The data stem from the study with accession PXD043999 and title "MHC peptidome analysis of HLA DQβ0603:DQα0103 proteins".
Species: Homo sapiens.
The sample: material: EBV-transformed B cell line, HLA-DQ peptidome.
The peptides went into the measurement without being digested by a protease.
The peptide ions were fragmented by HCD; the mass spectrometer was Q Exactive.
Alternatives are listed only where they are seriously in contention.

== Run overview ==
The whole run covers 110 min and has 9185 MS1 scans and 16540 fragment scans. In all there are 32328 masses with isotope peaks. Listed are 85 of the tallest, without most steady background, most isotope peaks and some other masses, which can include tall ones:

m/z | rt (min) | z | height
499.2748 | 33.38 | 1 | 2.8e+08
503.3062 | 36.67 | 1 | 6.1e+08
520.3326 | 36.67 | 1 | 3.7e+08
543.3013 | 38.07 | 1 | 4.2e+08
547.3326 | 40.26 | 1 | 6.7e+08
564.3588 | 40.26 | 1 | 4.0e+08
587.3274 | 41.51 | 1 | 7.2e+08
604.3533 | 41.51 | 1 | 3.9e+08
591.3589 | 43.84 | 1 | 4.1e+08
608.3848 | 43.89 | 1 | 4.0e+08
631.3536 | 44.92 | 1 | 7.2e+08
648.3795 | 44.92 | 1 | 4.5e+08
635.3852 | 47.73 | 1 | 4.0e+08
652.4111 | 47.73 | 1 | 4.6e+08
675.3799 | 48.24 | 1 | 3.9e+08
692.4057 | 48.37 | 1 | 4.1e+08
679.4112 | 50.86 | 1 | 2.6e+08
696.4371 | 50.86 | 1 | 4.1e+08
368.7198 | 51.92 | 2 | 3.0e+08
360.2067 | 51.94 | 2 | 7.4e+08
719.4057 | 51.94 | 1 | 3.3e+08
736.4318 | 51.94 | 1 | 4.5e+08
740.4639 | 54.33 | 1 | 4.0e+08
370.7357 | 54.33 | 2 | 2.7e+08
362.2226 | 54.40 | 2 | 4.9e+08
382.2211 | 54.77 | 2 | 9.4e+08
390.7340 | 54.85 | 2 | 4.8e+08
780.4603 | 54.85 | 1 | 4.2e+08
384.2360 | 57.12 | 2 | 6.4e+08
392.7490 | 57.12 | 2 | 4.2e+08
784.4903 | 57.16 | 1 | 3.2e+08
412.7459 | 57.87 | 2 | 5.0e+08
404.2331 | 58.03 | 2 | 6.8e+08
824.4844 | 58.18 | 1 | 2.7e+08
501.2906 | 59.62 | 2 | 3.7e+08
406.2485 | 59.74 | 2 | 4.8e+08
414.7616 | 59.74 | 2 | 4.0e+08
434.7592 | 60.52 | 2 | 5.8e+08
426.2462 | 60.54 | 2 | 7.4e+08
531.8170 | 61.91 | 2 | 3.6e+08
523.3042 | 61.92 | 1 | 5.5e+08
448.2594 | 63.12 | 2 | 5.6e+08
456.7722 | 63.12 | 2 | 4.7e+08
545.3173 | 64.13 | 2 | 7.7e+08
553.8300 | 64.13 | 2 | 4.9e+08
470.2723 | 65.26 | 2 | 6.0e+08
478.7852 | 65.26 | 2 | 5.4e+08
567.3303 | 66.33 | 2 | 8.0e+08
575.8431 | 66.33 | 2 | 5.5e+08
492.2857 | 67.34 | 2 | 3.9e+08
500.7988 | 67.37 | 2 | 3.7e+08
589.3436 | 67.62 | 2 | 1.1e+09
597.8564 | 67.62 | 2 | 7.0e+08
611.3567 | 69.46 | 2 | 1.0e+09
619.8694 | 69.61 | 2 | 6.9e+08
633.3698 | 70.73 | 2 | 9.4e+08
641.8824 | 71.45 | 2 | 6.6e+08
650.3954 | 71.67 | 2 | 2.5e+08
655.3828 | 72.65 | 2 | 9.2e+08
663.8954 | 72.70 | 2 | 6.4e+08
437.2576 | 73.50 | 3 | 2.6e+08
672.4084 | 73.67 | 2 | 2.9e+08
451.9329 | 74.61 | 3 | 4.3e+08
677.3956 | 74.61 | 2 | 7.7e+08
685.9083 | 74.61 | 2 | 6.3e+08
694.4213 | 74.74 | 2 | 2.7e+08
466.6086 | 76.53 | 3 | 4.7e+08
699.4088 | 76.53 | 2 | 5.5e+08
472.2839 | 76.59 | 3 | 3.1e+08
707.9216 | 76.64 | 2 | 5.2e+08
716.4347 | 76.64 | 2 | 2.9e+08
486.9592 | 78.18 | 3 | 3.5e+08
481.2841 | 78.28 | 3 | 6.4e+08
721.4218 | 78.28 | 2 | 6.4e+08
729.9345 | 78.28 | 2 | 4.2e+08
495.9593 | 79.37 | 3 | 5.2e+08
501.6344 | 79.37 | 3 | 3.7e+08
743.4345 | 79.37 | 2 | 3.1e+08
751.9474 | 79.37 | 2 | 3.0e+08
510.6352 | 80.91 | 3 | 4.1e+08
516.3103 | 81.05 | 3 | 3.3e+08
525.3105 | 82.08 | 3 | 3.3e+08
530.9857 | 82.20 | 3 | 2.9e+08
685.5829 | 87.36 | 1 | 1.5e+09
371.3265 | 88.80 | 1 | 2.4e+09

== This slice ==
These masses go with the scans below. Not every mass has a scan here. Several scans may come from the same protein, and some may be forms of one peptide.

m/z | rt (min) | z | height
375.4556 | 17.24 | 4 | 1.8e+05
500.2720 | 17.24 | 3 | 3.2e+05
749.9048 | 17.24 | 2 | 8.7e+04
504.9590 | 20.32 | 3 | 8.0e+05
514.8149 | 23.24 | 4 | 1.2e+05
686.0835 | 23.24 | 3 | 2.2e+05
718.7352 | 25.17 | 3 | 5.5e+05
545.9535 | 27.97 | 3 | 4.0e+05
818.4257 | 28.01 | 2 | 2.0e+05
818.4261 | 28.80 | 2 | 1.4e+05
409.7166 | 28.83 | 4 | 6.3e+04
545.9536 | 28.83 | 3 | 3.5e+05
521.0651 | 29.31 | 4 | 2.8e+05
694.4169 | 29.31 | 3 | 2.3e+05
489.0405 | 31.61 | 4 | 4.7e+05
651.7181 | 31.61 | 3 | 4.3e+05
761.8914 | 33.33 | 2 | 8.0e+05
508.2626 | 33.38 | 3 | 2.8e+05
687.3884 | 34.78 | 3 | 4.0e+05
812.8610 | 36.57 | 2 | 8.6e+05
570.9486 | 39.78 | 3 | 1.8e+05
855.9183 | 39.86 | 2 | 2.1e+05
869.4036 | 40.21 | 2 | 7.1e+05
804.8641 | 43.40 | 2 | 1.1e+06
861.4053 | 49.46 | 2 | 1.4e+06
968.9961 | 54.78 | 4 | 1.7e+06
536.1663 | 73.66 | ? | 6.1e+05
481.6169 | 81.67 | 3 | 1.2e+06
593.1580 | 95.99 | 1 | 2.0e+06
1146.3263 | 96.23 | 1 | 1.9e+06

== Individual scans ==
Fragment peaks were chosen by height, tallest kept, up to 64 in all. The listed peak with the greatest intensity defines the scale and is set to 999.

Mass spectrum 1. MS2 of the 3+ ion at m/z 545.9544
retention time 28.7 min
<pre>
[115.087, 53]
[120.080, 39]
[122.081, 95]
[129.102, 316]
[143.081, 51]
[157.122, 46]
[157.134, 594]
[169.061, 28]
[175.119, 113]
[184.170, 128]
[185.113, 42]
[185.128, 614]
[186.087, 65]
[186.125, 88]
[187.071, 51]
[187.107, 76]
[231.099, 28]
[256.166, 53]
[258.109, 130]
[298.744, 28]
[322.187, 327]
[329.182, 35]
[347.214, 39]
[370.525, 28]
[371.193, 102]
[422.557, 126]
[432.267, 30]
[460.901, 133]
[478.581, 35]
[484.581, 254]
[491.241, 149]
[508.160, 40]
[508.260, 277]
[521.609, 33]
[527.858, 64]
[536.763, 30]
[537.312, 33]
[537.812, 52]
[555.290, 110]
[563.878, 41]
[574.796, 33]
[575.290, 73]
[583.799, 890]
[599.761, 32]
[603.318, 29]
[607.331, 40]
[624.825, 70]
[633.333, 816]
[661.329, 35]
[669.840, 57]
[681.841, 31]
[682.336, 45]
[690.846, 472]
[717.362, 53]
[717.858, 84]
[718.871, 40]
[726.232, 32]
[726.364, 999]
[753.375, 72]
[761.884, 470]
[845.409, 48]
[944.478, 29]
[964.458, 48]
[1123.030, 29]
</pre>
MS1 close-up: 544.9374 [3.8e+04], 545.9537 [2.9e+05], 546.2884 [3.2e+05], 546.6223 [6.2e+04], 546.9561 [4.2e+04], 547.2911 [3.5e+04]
Assignment: LAADVGKSGTEREFR
Confidence: 0.99
Protein: ADP/ATP translocase 3 (SLC25A6, P12236)
Assignments: y13++ 726.36, y10++ 583.80, y11++ 633.33, b2+ 185.13, a2+ 157.13, y12++ 690.85, y14++ 761.88, y2+ 322.19, y14+++ 508.26, y13+++ 484.58, y8++ 491.24, y12+++ 460.90, internal AAD 258.11, y1+ 175.12, y9++ 555.29, b4+ 371.19, internal GK 186.13, y13-NH3++ 717.86, y10-NH3++ 575.29, y14-NH3++ 753.38, y11-NH3++ 624.83, b3+ 256.17, internal AA-CO 115.09, y13-H2O++ 717.36, internal AD 187.07, internal AA 143.08, y12-NH3++ 682.34, y4+ 607.33, F immonium 120.08, y10-H2O++ 574.80, y12-H2O++ 681.84, internal TE 231.10

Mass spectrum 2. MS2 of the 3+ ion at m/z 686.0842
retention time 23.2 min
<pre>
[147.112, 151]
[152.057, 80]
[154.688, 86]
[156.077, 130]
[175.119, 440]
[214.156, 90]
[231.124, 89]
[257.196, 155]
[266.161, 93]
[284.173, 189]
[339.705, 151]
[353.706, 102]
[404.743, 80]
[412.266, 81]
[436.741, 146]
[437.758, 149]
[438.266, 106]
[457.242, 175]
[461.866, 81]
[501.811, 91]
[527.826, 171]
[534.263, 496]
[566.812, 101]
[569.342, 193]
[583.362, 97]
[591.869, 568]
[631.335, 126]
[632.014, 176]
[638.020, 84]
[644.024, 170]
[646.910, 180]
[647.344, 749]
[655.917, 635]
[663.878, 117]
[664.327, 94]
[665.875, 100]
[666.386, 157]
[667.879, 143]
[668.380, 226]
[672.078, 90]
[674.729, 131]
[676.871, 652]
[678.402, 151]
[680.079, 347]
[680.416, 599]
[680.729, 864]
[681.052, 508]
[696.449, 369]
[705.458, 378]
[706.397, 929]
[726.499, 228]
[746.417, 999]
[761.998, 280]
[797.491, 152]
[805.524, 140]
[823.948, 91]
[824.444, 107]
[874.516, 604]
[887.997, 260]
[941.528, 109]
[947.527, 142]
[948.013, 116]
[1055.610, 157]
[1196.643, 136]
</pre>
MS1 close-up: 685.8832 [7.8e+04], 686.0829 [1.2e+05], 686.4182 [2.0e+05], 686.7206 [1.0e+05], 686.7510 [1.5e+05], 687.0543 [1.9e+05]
Assignment: KTRVKLPSGSKKVISSANR
Confidence: 0.90
Protein: Large ribosomal subunit protein uL2 (RPL8, P62917)
Assignments: y7+ 746.42, y6+ 647.34, b12++ 655.92, y8+ 874.52, precursor-NH3+++ 680.42, b11++ 591.87, y5+ 534.26, y1+ 175.12, b13++ 705.46, b13-H2O++ 696.45, precursor-H2O+++ 680.08, b14++ 762.00, b6+ 726.50, b12-H2O++ 646.91, internal PSGSK 457.24, b10++ 527.83, internal KK 257.20, y8++ 437.76, y13++ 665.88, b11-NH3++ 583.36, y9++ 501.81

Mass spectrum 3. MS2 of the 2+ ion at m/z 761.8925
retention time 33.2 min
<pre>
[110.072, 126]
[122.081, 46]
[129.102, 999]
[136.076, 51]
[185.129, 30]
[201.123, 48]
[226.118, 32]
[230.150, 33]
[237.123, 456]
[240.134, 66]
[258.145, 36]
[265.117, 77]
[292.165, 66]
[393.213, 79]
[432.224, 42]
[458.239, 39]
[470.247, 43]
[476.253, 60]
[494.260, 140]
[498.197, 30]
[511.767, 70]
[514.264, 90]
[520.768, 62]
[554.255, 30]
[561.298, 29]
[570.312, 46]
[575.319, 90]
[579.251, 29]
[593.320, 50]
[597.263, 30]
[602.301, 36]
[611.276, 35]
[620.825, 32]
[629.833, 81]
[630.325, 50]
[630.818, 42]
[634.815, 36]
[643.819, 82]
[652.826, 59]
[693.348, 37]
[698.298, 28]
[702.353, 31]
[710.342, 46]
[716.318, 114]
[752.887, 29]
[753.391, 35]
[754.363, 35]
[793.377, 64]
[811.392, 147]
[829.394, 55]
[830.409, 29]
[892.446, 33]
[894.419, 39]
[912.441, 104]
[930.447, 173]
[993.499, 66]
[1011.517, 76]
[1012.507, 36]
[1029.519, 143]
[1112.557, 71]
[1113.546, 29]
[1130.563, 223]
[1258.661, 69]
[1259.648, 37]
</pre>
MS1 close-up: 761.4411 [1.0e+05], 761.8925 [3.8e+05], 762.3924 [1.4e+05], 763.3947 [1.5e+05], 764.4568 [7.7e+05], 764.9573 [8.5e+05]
Assignment: TYKTVTISDHGTVT
Confidence: 0.99
Protein: Lysosome-associated membrane glycoprotein 2 (LAMP2, P13473)
Assignments: a2+ 237.12, y11+ 1130.56, y9+ 930.45, y8-H2O+ 811.39, y10+ 1029.52, b4+ 494.26, H immonium 110.07, y7+ 716.32, y9-H2O+ 912.44, y5+ 514.26, b5-H2O+ 575.32, b12-H2O++ 643.82, y12++ 629.83, b3+ 393.21, b2+ 265.12, y10-H2O+ 1011.52, y11-H2O+ 1112.56, y12+ 1258.66, internal GTV-H2O 240.13, internal YK 292.17, b4-H2O+ 476.25, b12++ 652.83, y8+ 829.39, Y immonium 136.08, b5+ 593.32, y2-H2O+ 201.12, b13-H2O++ 693.35, internal GTV 258.15, b11++ 602.30, y6-H2O+ 611.28, precursor-H2O++ isotope 753.39, internal KT 230.15, y12-H2O++ 620.83, b13++ 702.35, precursor-H2O++ 752.89

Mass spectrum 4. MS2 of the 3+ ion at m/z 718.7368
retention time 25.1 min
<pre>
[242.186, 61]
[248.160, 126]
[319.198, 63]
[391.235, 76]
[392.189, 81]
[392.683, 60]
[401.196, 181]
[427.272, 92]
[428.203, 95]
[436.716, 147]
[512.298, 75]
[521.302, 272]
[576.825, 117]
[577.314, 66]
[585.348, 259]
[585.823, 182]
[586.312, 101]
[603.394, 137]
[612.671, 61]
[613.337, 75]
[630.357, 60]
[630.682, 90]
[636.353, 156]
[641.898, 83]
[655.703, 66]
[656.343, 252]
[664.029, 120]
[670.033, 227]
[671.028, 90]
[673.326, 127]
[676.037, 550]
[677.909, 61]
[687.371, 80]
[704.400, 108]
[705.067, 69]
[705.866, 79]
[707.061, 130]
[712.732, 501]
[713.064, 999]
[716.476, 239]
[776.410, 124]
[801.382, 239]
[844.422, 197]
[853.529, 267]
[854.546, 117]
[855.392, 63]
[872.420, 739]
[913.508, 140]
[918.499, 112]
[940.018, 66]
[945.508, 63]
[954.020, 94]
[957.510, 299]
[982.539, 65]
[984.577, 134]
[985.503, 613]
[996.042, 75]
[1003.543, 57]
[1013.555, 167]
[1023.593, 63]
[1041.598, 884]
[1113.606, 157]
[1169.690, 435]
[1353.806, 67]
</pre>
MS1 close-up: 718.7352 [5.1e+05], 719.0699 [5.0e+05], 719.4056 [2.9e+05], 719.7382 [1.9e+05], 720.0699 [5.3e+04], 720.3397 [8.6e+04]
Assignment: NTRETAQAIKGMHIRKATK
Confidence: 0.99
Protein: Large ribosomal subunit protein uL22 (RPL17, P18621)
Assignments: precursor-NH3+++ 713.06, y9+ 1041.60, b8+ 872.42, b9+ 985.50, precursor-H2O+++ 712.73, y10+ 1169.69, a9+ 957.51, y9++ 521.30, y7+ 853.53, y10++ 585.35, y6+ 716.48, b7+ 801.38, a8+ 844.42, b7++ 401.20, b10+ 1113.61, b8++ 436.72, y5+ 603.39, y8+ 984.58, b6+ 673.33, y2+ 248.16, b14++ 776.41, b16++ 918.50, b8-NH3++ 428.20, b17++ 954.02, y7++ 427.27, y11++ 641.90, b7-H2O++ 392.19, b18-NH3++ 996.04, y9-H2O++ 512.30, y12+ 1353.81, b17-NH3++ 945.51, y3+ 319.20, y9-H2O+ 1023.59, b8-NH3+ 855.39, internal IK 242.19, b7-NH3++ 392.68

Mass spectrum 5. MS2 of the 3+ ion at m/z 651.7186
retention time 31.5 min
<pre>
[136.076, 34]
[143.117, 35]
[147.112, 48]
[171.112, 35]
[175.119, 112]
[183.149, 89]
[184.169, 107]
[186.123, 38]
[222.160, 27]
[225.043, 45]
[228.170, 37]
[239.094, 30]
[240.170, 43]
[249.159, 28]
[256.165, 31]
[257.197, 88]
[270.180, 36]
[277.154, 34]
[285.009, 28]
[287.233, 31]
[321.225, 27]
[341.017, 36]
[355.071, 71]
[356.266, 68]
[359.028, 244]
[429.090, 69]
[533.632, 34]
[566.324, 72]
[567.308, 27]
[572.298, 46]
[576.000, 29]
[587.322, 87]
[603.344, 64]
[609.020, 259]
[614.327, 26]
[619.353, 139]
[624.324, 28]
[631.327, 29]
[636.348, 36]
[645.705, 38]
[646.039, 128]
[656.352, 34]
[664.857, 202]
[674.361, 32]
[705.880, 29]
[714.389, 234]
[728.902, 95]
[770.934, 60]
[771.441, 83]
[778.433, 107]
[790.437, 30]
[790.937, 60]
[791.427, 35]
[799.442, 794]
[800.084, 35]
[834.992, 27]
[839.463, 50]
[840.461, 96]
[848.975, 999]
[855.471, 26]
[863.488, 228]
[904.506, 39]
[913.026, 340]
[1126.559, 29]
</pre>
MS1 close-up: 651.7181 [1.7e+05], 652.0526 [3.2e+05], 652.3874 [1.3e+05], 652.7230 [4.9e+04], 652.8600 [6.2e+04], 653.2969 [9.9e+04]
Assignment: KKVGIVGKYGTRYGASLR
Confidence: 0.99
Protein: Large ribosomal subunit protein eL43 (RPL37A, P61513)
Assignments: y16++ 848.98, y15++ 799.44, y17++ 913.03, y17+++ 609.02, y13++ 714.39, y12++ 664.86, precursor-NH3+++ 646.04, y1+ 175.12, y16-NH3++ 840.46, b2+ 257.20, y14++ isotope 771.44, y16+++ 566.32, b3+ 356.27, y15-NH3++ 790.94, y14++ 770.93, y10++ 572.30, b2-NH3+ 240.17, y17-NH3++ 904.51, internal GK 186.12, precursor-H2O+++ 645.71, internal KV 228.17, internal VGI 270.18, y11++ 636.35, internal GI-CO 143.12, internal GI 171.11, y12-NH3++ 656.35, Y immonium 136.08, y15-H2O++ 790.44, y10-NH3+ 1126.56, y13-NH3++ 705.88

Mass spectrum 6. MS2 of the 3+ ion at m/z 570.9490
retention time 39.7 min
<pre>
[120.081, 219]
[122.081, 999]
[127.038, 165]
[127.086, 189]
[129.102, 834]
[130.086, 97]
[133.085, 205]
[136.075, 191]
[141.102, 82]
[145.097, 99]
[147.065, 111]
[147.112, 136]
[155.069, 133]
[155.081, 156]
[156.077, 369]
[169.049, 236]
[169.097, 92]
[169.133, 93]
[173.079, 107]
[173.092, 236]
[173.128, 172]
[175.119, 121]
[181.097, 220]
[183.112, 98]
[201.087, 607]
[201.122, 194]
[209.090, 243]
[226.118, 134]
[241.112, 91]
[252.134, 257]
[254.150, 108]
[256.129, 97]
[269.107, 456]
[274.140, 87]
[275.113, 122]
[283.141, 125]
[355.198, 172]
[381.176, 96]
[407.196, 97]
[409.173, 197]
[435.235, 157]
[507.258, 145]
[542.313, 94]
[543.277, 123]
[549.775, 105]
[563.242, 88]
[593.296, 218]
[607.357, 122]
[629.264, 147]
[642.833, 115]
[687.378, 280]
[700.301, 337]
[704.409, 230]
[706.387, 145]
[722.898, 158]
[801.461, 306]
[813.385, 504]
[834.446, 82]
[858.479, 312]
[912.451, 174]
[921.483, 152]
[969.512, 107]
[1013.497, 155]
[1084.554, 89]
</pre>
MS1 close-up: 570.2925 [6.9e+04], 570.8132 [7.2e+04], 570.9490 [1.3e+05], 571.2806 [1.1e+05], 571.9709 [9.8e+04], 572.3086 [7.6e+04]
Assignment: EPAEVTATVLASRDDH
Confidence: 0.99
Protein: Intercellular adhesion molecule 3 (ICAM3, P32942)
Assignments: y7+ 813.39, y1+ 156.08, y6+ 700.30, b2-H2O+ 209.09, y11++ 593.30, b4-H2O+ 409.17, y8+ 912.45, y9+ 1013.50, y5+ 629.26, y9++ 507.26, y12++ 642.83, y7++ 407.20, internal TAT-H2O 256.13, internal TAT 274.14
Probable co-eluting peptide: MHAPGKGLSQSALPYR (3+), giving y1+ 175.12, b2+ 269.11, y3+ 435.24, y6+ 706.39, y7+ 834.45, y8+ 921.48

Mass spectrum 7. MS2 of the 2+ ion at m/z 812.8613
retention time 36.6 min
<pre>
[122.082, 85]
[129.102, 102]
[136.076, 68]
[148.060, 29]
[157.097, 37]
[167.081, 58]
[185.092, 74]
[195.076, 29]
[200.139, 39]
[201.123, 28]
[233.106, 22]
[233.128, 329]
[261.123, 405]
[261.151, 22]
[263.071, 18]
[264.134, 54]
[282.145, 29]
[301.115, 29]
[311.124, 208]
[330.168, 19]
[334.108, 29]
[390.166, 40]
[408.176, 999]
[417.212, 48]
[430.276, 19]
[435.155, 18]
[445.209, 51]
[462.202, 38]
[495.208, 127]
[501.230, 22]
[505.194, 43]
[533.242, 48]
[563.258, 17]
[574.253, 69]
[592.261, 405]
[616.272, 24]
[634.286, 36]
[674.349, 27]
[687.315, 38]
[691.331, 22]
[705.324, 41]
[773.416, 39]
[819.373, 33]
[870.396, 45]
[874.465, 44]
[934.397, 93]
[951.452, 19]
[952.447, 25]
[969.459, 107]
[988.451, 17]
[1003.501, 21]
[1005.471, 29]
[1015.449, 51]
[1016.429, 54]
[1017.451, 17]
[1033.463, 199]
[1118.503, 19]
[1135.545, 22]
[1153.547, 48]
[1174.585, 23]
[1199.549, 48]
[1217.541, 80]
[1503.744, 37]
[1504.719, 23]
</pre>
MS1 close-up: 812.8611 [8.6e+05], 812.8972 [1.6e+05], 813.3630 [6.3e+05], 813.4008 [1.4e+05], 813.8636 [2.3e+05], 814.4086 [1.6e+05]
Assignment: AKM[Oxidation]DATANDVPSPYE
Confidence: 0.99
Protein: Protein disulfide-isomerase A3 (PDIA3, P30101)
Assignments: y3+ 408.18, y5+ 592.26, internal PY 261.12, internal PY-CO 233.13, y2+ 311.12, b10+ 1033.46, y4+ 495.21, b10-CH4SO+ 969.46, b9+ 934.40, b12+ 1217.54, internal PS 185.09, y5-H2O+ 574.25, Y immonium 136.08, internal PS-H2O 167.08, b10-NH3+ 1016.43, internal PSP-H2O 264.13, b10-H2O+ 1015.45, internal PSPY 445.21, b12-CH4SO+ 1153.55, b5+ 533.24, b9-CH4SO+ 870.40, b7+ 705.32, y3-H2O+ 390.17, b2+ 200.14, b4+ 462.20, b7-H2O+ 687.32, internal PS-CO 157.10, b6+ 634.29, b8+ 819.37, a10+ 1005.47, internal AND 301.12, internal M[Oxidation]DA 334.11, internal PSP 282.15, y1+ 148.06, b6-H2O+ 616.27, y6+ 691.33, internal M[Oxidation]D 263.07, internal M[Oxidation]DAT 435.16

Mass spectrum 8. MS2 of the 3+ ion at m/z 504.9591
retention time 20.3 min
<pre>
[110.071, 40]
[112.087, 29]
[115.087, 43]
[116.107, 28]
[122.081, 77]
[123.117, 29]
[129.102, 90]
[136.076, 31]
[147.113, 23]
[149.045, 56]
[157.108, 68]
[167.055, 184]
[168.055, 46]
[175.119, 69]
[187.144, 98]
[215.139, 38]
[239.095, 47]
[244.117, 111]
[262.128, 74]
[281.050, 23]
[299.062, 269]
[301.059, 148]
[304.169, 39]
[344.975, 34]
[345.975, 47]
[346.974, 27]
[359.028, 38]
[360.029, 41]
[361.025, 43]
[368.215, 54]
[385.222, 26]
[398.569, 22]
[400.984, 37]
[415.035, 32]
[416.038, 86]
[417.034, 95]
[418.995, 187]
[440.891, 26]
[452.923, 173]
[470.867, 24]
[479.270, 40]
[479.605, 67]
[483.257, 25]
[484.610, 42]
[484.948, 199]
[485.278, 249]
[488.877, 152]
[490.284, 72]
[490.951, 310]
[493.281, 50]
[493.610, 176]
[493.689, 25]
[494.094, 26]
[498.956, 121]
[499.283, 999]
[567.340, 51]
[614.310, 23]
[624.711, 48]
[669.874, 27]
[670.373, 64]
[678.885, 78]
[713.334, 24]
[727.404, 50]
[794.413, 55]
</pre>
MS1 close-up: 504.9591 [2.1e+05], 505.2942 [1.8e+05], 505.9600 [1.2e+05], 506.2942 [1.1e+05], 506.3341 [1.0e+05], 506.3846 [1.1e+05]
Assignment: unassigned

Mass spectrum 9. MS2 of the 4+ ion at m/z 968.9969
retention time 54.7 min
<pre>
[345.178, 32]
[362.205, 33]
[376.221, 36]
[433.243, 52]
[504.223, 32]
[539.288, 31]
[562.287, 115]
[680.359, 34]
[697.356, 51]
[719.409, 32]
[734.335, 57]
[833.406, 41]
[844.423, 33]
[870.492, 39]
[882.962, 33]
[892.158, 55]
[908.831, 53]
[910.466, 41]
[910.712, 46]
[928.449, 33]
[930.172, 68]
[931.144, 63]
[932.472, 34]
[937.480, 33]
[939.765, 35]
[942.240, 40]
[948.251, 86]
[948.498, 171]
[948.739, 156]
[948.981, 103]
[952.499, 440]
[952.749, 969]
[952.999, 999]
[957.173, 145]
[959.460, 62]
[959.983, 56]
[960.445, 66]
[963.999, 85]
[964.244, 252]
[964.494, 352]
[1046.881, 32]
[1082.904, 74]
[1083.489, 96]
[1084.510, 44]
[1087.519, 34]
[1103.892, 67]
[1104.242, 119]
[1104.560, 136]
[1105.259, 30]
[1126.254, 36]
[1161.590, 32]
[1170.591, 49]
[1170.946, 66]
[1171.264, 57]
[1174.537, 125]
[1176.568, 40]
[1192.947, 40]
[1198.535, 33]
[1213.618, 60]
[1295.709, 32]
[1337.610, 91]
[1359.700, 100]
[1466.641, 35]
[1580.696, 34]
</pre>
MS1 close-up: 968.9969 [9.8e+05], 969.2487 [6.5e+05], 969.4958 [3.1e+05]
Assignment: unknown

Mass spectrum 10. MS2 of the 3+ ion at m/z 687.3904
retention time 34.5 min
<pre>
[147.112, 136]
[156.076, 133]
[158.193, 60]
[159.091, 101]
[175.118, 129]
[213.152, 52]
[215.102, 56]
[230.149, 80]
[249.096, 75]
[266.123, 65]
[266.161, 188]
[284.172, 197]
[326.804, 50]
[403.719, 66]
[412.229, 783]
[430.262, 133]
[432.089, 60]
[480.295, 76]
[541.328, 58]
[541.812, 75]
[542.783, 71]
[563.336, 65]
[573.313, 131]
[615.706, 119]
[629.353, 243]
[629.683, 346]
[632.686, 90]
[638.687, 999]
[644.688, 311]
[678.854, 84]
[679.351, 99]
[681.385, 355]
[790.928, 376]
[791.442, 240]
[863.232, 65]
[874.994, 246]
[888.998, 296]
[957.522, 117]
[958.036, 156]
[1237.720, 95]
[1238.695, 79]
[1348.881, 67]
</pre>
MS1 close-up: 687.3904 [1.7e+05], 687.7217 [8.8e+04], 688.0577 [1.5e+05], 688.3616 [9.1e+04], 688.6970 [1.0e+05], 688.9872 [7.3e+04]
Assignment: AIRRNPDTQWITKPVHK
Confidence: 0.60
Protein: Large ribosomal subunit protein eL15 (RPL15, P61313), if the peptide is right
Assignments: b7++ 412.23, b13++ 790.93, precursor-H2O+++ 681.39, b15++ 889.00, y2+ 284.17, y2-H2O+ 266.16, y1+ 147.11, b16++ 957.52, W immonium 159.09, y10+ 1237.72, y4+ 480.30, b7-NH3++ 403.72

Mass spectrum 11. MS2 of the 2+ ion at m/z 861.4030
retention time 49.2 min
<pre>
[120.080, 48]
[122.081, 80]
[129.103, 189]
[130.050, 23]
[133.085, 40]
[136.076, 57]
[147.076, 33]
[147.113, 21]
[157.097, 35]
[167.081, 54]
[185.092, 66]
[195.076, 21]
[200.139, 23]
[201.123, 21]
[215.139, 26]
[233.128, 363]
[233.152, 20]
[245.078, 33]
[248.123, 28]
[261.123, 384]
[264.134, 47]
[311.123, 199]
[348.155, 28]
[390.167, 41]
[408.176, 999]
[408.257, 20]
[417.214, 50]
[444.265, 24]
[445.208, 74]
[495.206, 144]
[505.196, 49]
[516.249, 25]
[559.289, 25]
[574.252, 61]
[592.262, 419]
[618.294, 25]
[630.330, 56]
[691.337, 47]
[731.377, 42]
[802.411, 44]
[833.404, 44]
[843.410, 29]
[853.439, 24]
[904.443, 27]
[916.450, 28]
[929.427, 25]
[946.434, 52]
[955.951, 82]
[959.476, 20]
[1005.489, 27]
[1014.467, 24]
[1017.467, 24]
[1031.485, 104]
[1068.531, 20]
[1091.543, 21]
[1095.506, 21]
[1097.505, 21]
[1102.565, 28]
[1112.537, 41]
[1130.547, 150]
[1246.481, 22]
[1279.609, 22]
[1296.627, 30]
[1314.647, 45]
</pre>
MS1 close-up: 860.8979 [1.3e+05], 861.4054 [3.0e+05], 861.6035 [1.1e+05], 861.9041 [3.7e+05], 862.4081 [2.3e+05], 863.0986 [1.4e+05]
Relative to scan 7, this peptide measures about 97.08 Da heavier. Shared peaks include that scan's y2+, y3+, y4+, y5+ and y6+. Shifted by that mass: that scan's b4+ to 559.29 (b5+ here), b5+ to 630.33 (b6+ here), b6+ to 731.38 (b7+ here), b7+ to 802.41 (b8+ here), b8+ to 916.45 (b9+ here).
Assignment: IAKMDATANDVPSPYE
Confidence: 0.99
Protein: Protein disulfide-isomerase A3 (PDIA3, P30101)
Assignments: y3+ 408.18, y5+ 592.26, internal PY 261.12, internal PY-CO 233.13, y2+ 311.12, b11+ 1130.55, y4+ 495.21, b10+ 1031.49, internal PSPY 445.21, internal PS 185.09, y5-H2O+ 574.25, Y immonium 136.08, b6+ 630.33, internal PS-H2O 167.08, y6+ 691.34, b13+ 1314.65, b8+ 802.41, b7+ 731.38, b11-H2O+ 1112.54, y3-H2O+ 390.17, internal PS-CO 157.10, b13-H2O+ 1296.63, b9+ 916.45, internal SPY 348.16, b5+ 559.29, b10++ 516.25, b4+ 444.27, b10-NH3+ 1014.47, internal AK 200.14, y1-H2O+ 130.05

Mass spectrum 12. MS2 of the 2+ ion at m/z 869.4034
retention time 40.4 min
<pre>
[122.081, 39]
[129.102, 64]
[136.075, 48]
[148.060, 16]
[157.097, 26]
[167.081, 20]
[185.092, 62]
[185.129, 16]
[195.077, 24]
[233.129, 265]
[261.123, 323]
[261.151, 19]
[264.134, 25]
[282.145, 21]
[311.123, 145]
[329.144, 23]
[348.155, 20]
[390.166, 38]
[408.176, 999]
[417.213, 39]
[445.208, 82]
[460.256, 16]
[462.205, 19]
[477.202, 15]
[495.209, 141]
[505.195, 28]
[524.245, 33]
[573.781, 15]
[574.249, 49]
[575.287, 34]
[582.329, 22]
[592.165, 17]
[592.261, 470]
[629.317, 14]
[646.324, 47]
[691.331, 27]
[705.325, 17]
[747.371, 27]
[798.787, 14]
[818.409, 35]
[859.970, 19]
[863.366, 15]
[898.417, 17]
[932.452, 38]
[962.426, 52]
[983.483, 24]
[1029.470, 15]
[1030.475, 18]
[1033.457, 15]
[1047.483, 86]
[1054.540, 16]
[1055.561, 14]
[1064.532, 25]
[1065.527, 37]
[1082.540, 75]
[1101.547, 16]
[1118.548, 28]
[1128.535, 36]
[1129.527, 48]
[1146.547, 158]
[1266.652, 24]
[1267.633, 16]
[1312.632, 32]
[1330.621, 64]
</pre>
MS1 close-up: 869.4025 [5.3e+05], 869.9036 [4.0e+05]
Compared with scan 11, this peptide measures about 16.00 Da heavier. The peaks in common include scan 11's y2+, y3+, y4+, y5+ and y6+. Moved by the same mass: scan 11's b4+ to 460.26, b5+ to 575.29, b6+ to 646.32, b7+ to 747.37, b8+ to 818.41.
Assignment: IAKM[Oxidation]DATANDVPSPYE
Confidence: 0.99
Protein: Protein disulfide-isomerase A3 (PDIA3, P30101)
Assignments: y3+ 408.18, y5+ 592.26, internal PY 261.12, internal PY-CO 233.13, b11+ 1146.55, y2+ 311.12, y4+ 495.21, b10+ 1047.48, internal PSPY 445.21, b13+ 1330.62, internal PS 185.09, y5-H2O+ 574.25, b11-NH3+ 1129.53, Y immonium 136.08, b6+ 646.32, b9+ 932.45, y3-H2O+ 390.17, b11-H2O+ 1128.54, b8+ 818.41, b5+ 575.29, b10++ 524.25, b13-H2O+ 1312.63, a11+ 1118.55, y6+ 691.33, b7+ 747.37, internal PS-CO 157.10, internal PSP-H2O 264.13, b10-CH4SO+ 983.48, internal NDV 329.14, b6-CH4SO+ 582.33, internal PSP 282.15, internal SPY 348.16, internal PS-H2O 167.08, internal AKM[Oxidation]D 462.21, b10-H2O+ isotope 1030.48, b2+ 185.13, y1+ 148.06, b4+ 460.26, y4-H2O+ 477.20, b10-H2O+ 1029.47, b11++ 573.78

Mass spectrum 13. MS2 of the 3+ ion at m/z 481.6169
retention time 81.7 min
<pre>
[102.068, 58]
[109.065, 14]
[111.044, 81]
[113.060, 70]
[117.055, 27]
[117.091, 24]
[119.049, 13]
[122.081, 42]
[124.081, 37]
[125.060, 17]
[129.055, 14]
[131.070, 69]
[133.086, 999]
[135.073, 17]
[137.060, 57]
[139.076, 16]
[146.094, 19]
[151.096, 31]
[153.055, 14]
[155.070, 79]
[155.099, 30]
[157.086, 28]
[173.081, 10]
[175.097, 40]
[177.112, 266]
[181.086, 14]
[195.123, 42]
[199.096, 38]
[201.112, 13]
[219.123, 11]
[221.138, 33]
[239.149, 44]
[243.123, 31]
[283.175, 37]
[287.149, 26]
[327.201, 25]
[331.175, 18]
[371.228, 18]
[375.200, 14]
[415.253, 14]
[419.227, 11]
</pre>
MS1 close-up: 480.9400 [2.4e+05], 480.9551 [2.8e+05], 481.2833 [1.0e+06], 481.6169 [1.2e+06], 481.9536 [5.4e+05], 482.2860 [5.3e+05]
Assignment: unidentified

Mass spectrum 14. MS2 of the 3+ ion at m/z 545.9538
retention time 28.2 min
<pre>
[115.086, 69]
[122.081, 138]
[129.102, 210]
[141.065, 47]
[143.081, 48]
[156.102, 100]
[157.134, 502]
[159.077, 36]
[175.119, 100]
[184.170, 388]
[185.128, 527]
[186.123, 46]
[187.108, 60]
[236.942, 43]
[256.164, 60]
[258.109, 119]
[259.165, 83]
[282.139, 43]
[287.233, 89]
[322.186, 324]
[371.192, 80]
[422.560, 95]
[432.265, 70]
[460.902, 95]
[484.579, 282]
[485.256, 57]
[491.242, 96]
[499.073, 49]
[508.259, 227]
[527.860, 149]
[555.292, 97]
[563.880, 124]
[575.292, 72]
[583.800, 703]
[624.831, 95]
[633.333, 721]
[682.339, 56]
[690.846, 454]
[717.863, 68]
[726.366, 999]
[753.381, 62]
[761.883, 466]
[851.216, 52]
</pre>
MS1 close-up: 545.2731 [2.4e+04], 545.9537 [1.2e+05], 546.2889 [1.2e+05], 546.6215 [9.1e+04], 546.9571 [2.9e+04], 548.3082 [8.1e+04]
The same precursor as scan 1. Recurring here: scan 1's y10++, y11++, y12++, y12+++, y13++, y13+++, y14++ and y14+++.
Assignment: LAADVGKSGTEREFR
Confidence: 0.99
Protein: ADP/ATP translocase 3 (SLC25A6, P12236)
Assignments: y13++ 726.37, y11++ 633.33, y10++ 583.80, b2+ 185.13, a2+ 157.13, y14++ 761.88, y12++ 690.85, y2+ 322.19, y13+++ 484.58, y14+++ 508.26, internal AAD 258.11, y1+ 175.12, y9++ 555.29, y8++ 491.24, y12+++ 460.90, b4+ 371.19, internal AA-CO 115.09, b3+ 256.16, y12-NH3++ 682.34, internal AA 143.08, internal GT-H2O 141.07, internal GK 186.12, internal GT 159.08

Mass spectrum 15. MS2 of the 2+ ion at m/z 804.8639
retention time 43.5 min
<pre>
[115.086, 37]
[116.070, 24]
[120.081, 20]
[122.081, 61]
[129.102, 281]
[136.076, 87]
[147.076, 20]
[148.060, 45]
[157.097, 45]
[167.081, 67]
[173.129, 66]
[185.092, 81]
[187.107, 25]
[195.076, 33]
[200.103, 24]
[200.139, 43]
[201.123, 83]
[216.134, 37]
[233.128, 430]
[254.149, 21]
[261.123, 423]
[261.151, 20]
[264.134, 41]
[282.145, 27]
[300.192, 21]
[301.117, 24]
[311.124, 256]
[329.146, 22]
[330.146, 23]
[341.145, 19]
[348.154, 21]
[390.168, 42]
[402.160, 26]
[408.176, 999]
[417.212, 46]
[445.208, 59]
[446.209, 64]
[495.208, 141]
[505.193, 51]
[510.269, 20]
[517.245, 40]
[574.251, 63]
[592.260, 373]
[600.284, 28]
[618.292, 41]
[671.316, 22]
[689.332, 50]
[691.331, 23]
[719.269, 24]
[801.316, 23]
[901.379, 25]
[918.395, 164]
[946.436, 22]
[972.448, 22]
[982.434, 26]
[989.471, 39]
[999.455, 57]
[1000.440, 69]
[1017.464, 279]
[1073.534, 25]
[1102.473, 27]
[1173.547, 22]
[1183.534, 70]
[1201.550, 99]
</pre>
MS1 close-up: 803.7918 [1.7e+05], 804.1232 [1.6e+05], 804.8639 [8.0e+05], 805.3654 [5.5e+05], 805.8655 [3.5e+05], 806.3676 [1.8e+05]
Relative to scan 7, this peptide measures about 15.99 Da lighter. Recurring here: scan 7's b2+, y1+, y2+, y3+, y4+, y5+ and y6+. Moved by the same mass: scan 7's b4+ to 446.21, b5+ to 517.25, b6+ to 618.29, b7+ to 689.33, b9+ to 918.40.
Assignment: AKMDATANDVPSPYE
Confidence: 0.99
Protein: Protein disulfide-isomerase A3 (PDIA3, P30101)
Assignments: y3+ 408.18, internal PY-CO 233.13, internal PY 261.12, y5+ 592.26, b10+ 1017.46, y2+ 311.12, b9+ 918.40, y4+ 495.21, b12+ 1201.55, Y immonium 136.08, internal PS 185.09, b12-H2O+ 1183.53, b10-NH3+ 1000.44, internal PS-H2O 167.08, b4+ 446.21, y5-H2O+ 574.25, internal PSPY 445.21, b10-H2O+ 999.46, b7+ 689.33, internal PS-CO 157.10, y1+ 148.06, b2+ 200.14, y3-H2O+ 390.17, b6+ 618.29, internal PSP-H2O 264.13, b5+ 517.25, a10+ 989.47, b6-H2O+ 600.28, internal PSP 282.15, internal TAND 402.16, b9-NH3+ 901.38, internal AND 301.12, internal SPY-H2O 330.15, y6+ 691.33, b7-H2O+ 671.32, internal NDV 329.15, internal SPY 348.15

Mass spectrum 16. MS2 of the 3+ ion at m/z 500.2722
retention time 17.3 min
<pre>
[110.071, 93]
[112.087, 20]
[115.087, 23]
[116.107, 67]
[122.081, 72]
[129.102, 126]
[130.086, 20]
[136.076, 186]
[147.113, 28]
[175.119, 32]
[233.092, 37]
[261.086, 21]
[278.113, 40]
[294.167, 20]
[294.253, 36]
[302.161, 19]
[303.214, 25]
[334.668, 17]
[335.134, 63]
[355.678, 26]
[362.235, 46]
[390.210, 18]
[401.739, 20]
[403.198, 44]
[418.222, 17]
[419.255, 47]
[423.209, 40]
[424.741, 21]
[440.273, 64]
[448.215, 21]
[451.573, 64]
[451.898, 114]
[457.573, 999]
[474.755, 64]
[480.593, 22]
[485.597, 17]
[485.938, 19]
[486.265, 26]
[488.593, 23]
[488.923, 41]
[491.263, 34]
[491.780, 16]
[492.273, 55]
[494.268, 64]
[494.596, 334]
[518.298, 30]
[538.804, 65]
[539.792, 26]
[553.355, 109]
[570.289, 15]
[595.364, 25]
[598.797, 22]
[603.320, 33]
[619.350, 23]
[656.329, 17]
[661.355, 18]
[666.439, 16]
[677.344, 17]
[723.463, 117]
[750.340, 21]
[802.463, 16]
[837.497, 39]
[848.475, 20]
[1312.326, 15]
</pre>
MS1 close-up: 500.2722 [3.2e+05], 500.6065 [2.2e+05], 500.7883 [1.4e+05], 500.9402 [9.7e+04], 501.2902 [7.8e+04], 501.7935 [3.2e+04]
Assignment: HREMRGLTSAGRK
Confidence: 0.99
Protein: Large ribosomal subunit protein eL15 (RPL15, P61313)
Assignments: precursor-NH3+++ 494.60, y1-H2O+ 129.10, H immonium 110.07, y10++ 538.80, precursor-H2O+++ 494.27, b3+ 423.21, y11++ 603.32, y5+ 518.30, y1+ 147.11, b5++ 355.68, y2+ 303.21, y6+ 619.35, b11++ 598.80, b6-NH3+ 750.34, y1-NH3+ 130.09, R-NH3 immonium 112.09, b2+ 294.17, b10++ 570.29

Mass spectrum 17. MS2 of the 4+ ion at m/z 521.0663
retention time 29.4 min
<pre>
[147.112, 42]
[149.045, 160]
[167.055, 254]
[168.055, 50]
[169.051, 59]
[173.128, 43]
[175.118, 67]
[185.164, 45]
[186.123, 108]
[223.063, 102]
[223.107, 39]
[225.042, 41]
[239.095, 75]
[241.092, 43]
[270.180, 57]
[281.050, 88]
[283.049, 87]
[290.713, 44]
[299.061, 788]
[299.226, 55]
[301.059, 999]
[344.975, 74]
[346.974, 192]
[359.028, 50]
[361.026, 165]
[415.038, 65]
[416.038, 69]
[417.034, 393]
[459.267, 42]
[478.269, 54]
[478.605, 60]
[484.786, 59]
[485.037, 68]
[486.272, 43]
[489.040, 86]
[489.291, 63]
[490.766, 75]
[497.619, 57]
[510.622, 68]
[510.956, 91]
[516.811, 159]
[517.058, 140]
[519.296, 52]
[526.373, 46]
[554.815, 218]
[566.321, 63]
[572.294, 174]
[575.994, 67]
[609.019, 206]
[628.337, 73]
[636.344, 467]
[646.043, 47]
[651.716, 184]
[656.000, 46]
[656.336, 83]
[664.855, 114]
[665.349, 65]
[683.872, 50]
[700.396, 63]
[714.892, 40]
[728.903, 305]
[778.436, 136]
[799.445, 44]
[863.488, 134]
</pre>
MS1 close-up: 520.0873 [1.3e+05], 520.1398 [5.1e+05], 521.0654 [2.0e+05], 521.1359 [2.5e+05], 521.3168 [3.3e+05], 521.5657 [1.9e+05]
Compared with scan 5, the neutral mass is about 128.10 Da heavier. Moved by the same mass, divided by the ion's charge: scan 5's y10++ to 636.34 (y11++ here), y11++ to 700.40 (y12++ here), y12++ to 728.90 (y13++ here), y13++ to 778.44 (y14++ here), y15++ to 863.49 (y16++ here).
Assignment: KKVGIVGKYGTRYGASLRK
Confidence: 0.99
Protein: Large ribosomal subunit protein eL43 (RPL37A, P61513)
Assignments: y11++ 636.34, y13++ 728.90, y10++ 554.82, y17+++ 609.02, y18+++ 651.72, precursor-NH3++++ 516.81, precursor-NH3++++ isotope 517.06, y14++ 778.44, y16++ 863.49, y18++++ 489.04, y16+++ 575.99, y12++ 700.40, y18++++ isotope 489.29, internal VGI 270.18, y14+++ 519.30, b5+ 526.37, y13+++ 486.27, y1+ 147.11

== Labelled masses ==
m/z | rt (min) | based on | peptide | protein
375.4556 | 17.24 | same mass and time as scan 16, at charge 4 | HREMRGLTSAGRK | RPL15
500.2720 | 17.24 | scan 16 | HREMRGLTSAGRK | RPL15
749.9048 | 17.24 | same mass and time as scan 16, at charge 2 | HREMRGLTSAGRK | RPL15
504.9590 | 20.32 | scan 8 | unknown | -
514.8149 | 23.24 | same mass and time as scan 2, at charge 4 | KTRVKLPSGSKKVISSANR | RPL8
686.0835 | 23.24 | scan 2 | KTRVKLPSGSKKVISSANR | RPL8
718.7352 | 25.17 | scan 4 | NTRETAQAIKGMHIRKATK | RPL17
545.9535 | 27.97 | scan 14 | LAADVGKSGTEREFR | SLC25A6
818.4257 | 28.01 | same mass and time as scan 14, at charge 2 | LAADVGKSGTEREFR | SLC25A6
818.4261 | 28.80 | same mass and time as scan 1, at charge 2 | LAADVGKSGTEREFR | SLC25A6
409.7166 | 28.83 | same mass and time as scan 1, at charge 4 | LAADVGKSGTEREFR | SLC25A6
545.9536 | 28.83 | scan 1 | LAADVGKSGTEREFR | SLC25A6
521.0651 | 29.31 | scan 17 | KKVGIVGKYGTRYGASLRK | RPL37A
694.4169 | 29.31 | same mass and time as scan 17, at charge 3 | KKVGIVGKYGTRYGASLRK | RPL37A
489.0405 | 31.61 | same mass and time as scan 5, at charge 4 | KKVGIVGKYGTRYGASLR | RPL37A
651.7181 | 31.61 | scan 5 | KKVGIVGKYGTRYGASLR | RPL37A
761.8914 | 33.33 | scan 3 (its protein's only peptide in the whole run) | TYKTVTISDHGTVT | LAMP2 (rests on one peptide)
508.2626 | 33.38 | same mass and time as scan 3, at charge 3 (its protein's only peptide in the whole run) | TYKTVTISDHGTVT | LAMP2 (rests on one peptide)
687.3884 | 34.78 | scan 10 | AIRRNPDTQWITKPVHK (uncertain) | RPL15, if the peptide is right
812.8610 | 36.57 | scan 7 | AKM[Oxidation]DATANDVPSPYE | PDIA3
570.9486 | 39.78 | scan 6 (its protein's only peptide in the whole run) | EPAEVTATVLASRDDH | ICAM3 (rests on one peptide)
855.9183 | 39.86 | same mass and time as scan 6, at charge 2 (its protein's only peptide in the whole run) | EPAEVTATVLASRDDH | ICAM3 (rests on one peptide)
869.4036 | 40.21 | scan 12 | IAKM[Oxidation]DATANDVPSPYE | PDIA3
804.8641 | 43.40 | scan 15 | AKMDATANDVPSPYE | PDIA3
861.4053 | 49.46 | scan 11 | IAKMDATANDVPSPYE | PDIA3
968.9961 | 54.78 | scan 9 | unknown | -
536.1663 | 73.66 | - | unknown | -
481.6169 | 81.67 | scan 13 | unknown | -
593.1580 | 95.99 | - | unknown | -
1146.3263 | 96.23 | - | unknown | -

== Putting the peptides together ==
- Scans 5 and 17: 2 peptides of Large ribosomal subunit protein eL43 (RPL37A, P61513). These scans cover residues 6-24 of its 92 residues.
- Scans 7, 11, 12 and 15: 2 peptides of Protein disulfide-isomerase A3 (PDIA3, P30101). These scans cover residues 431-446 of its 505 residues.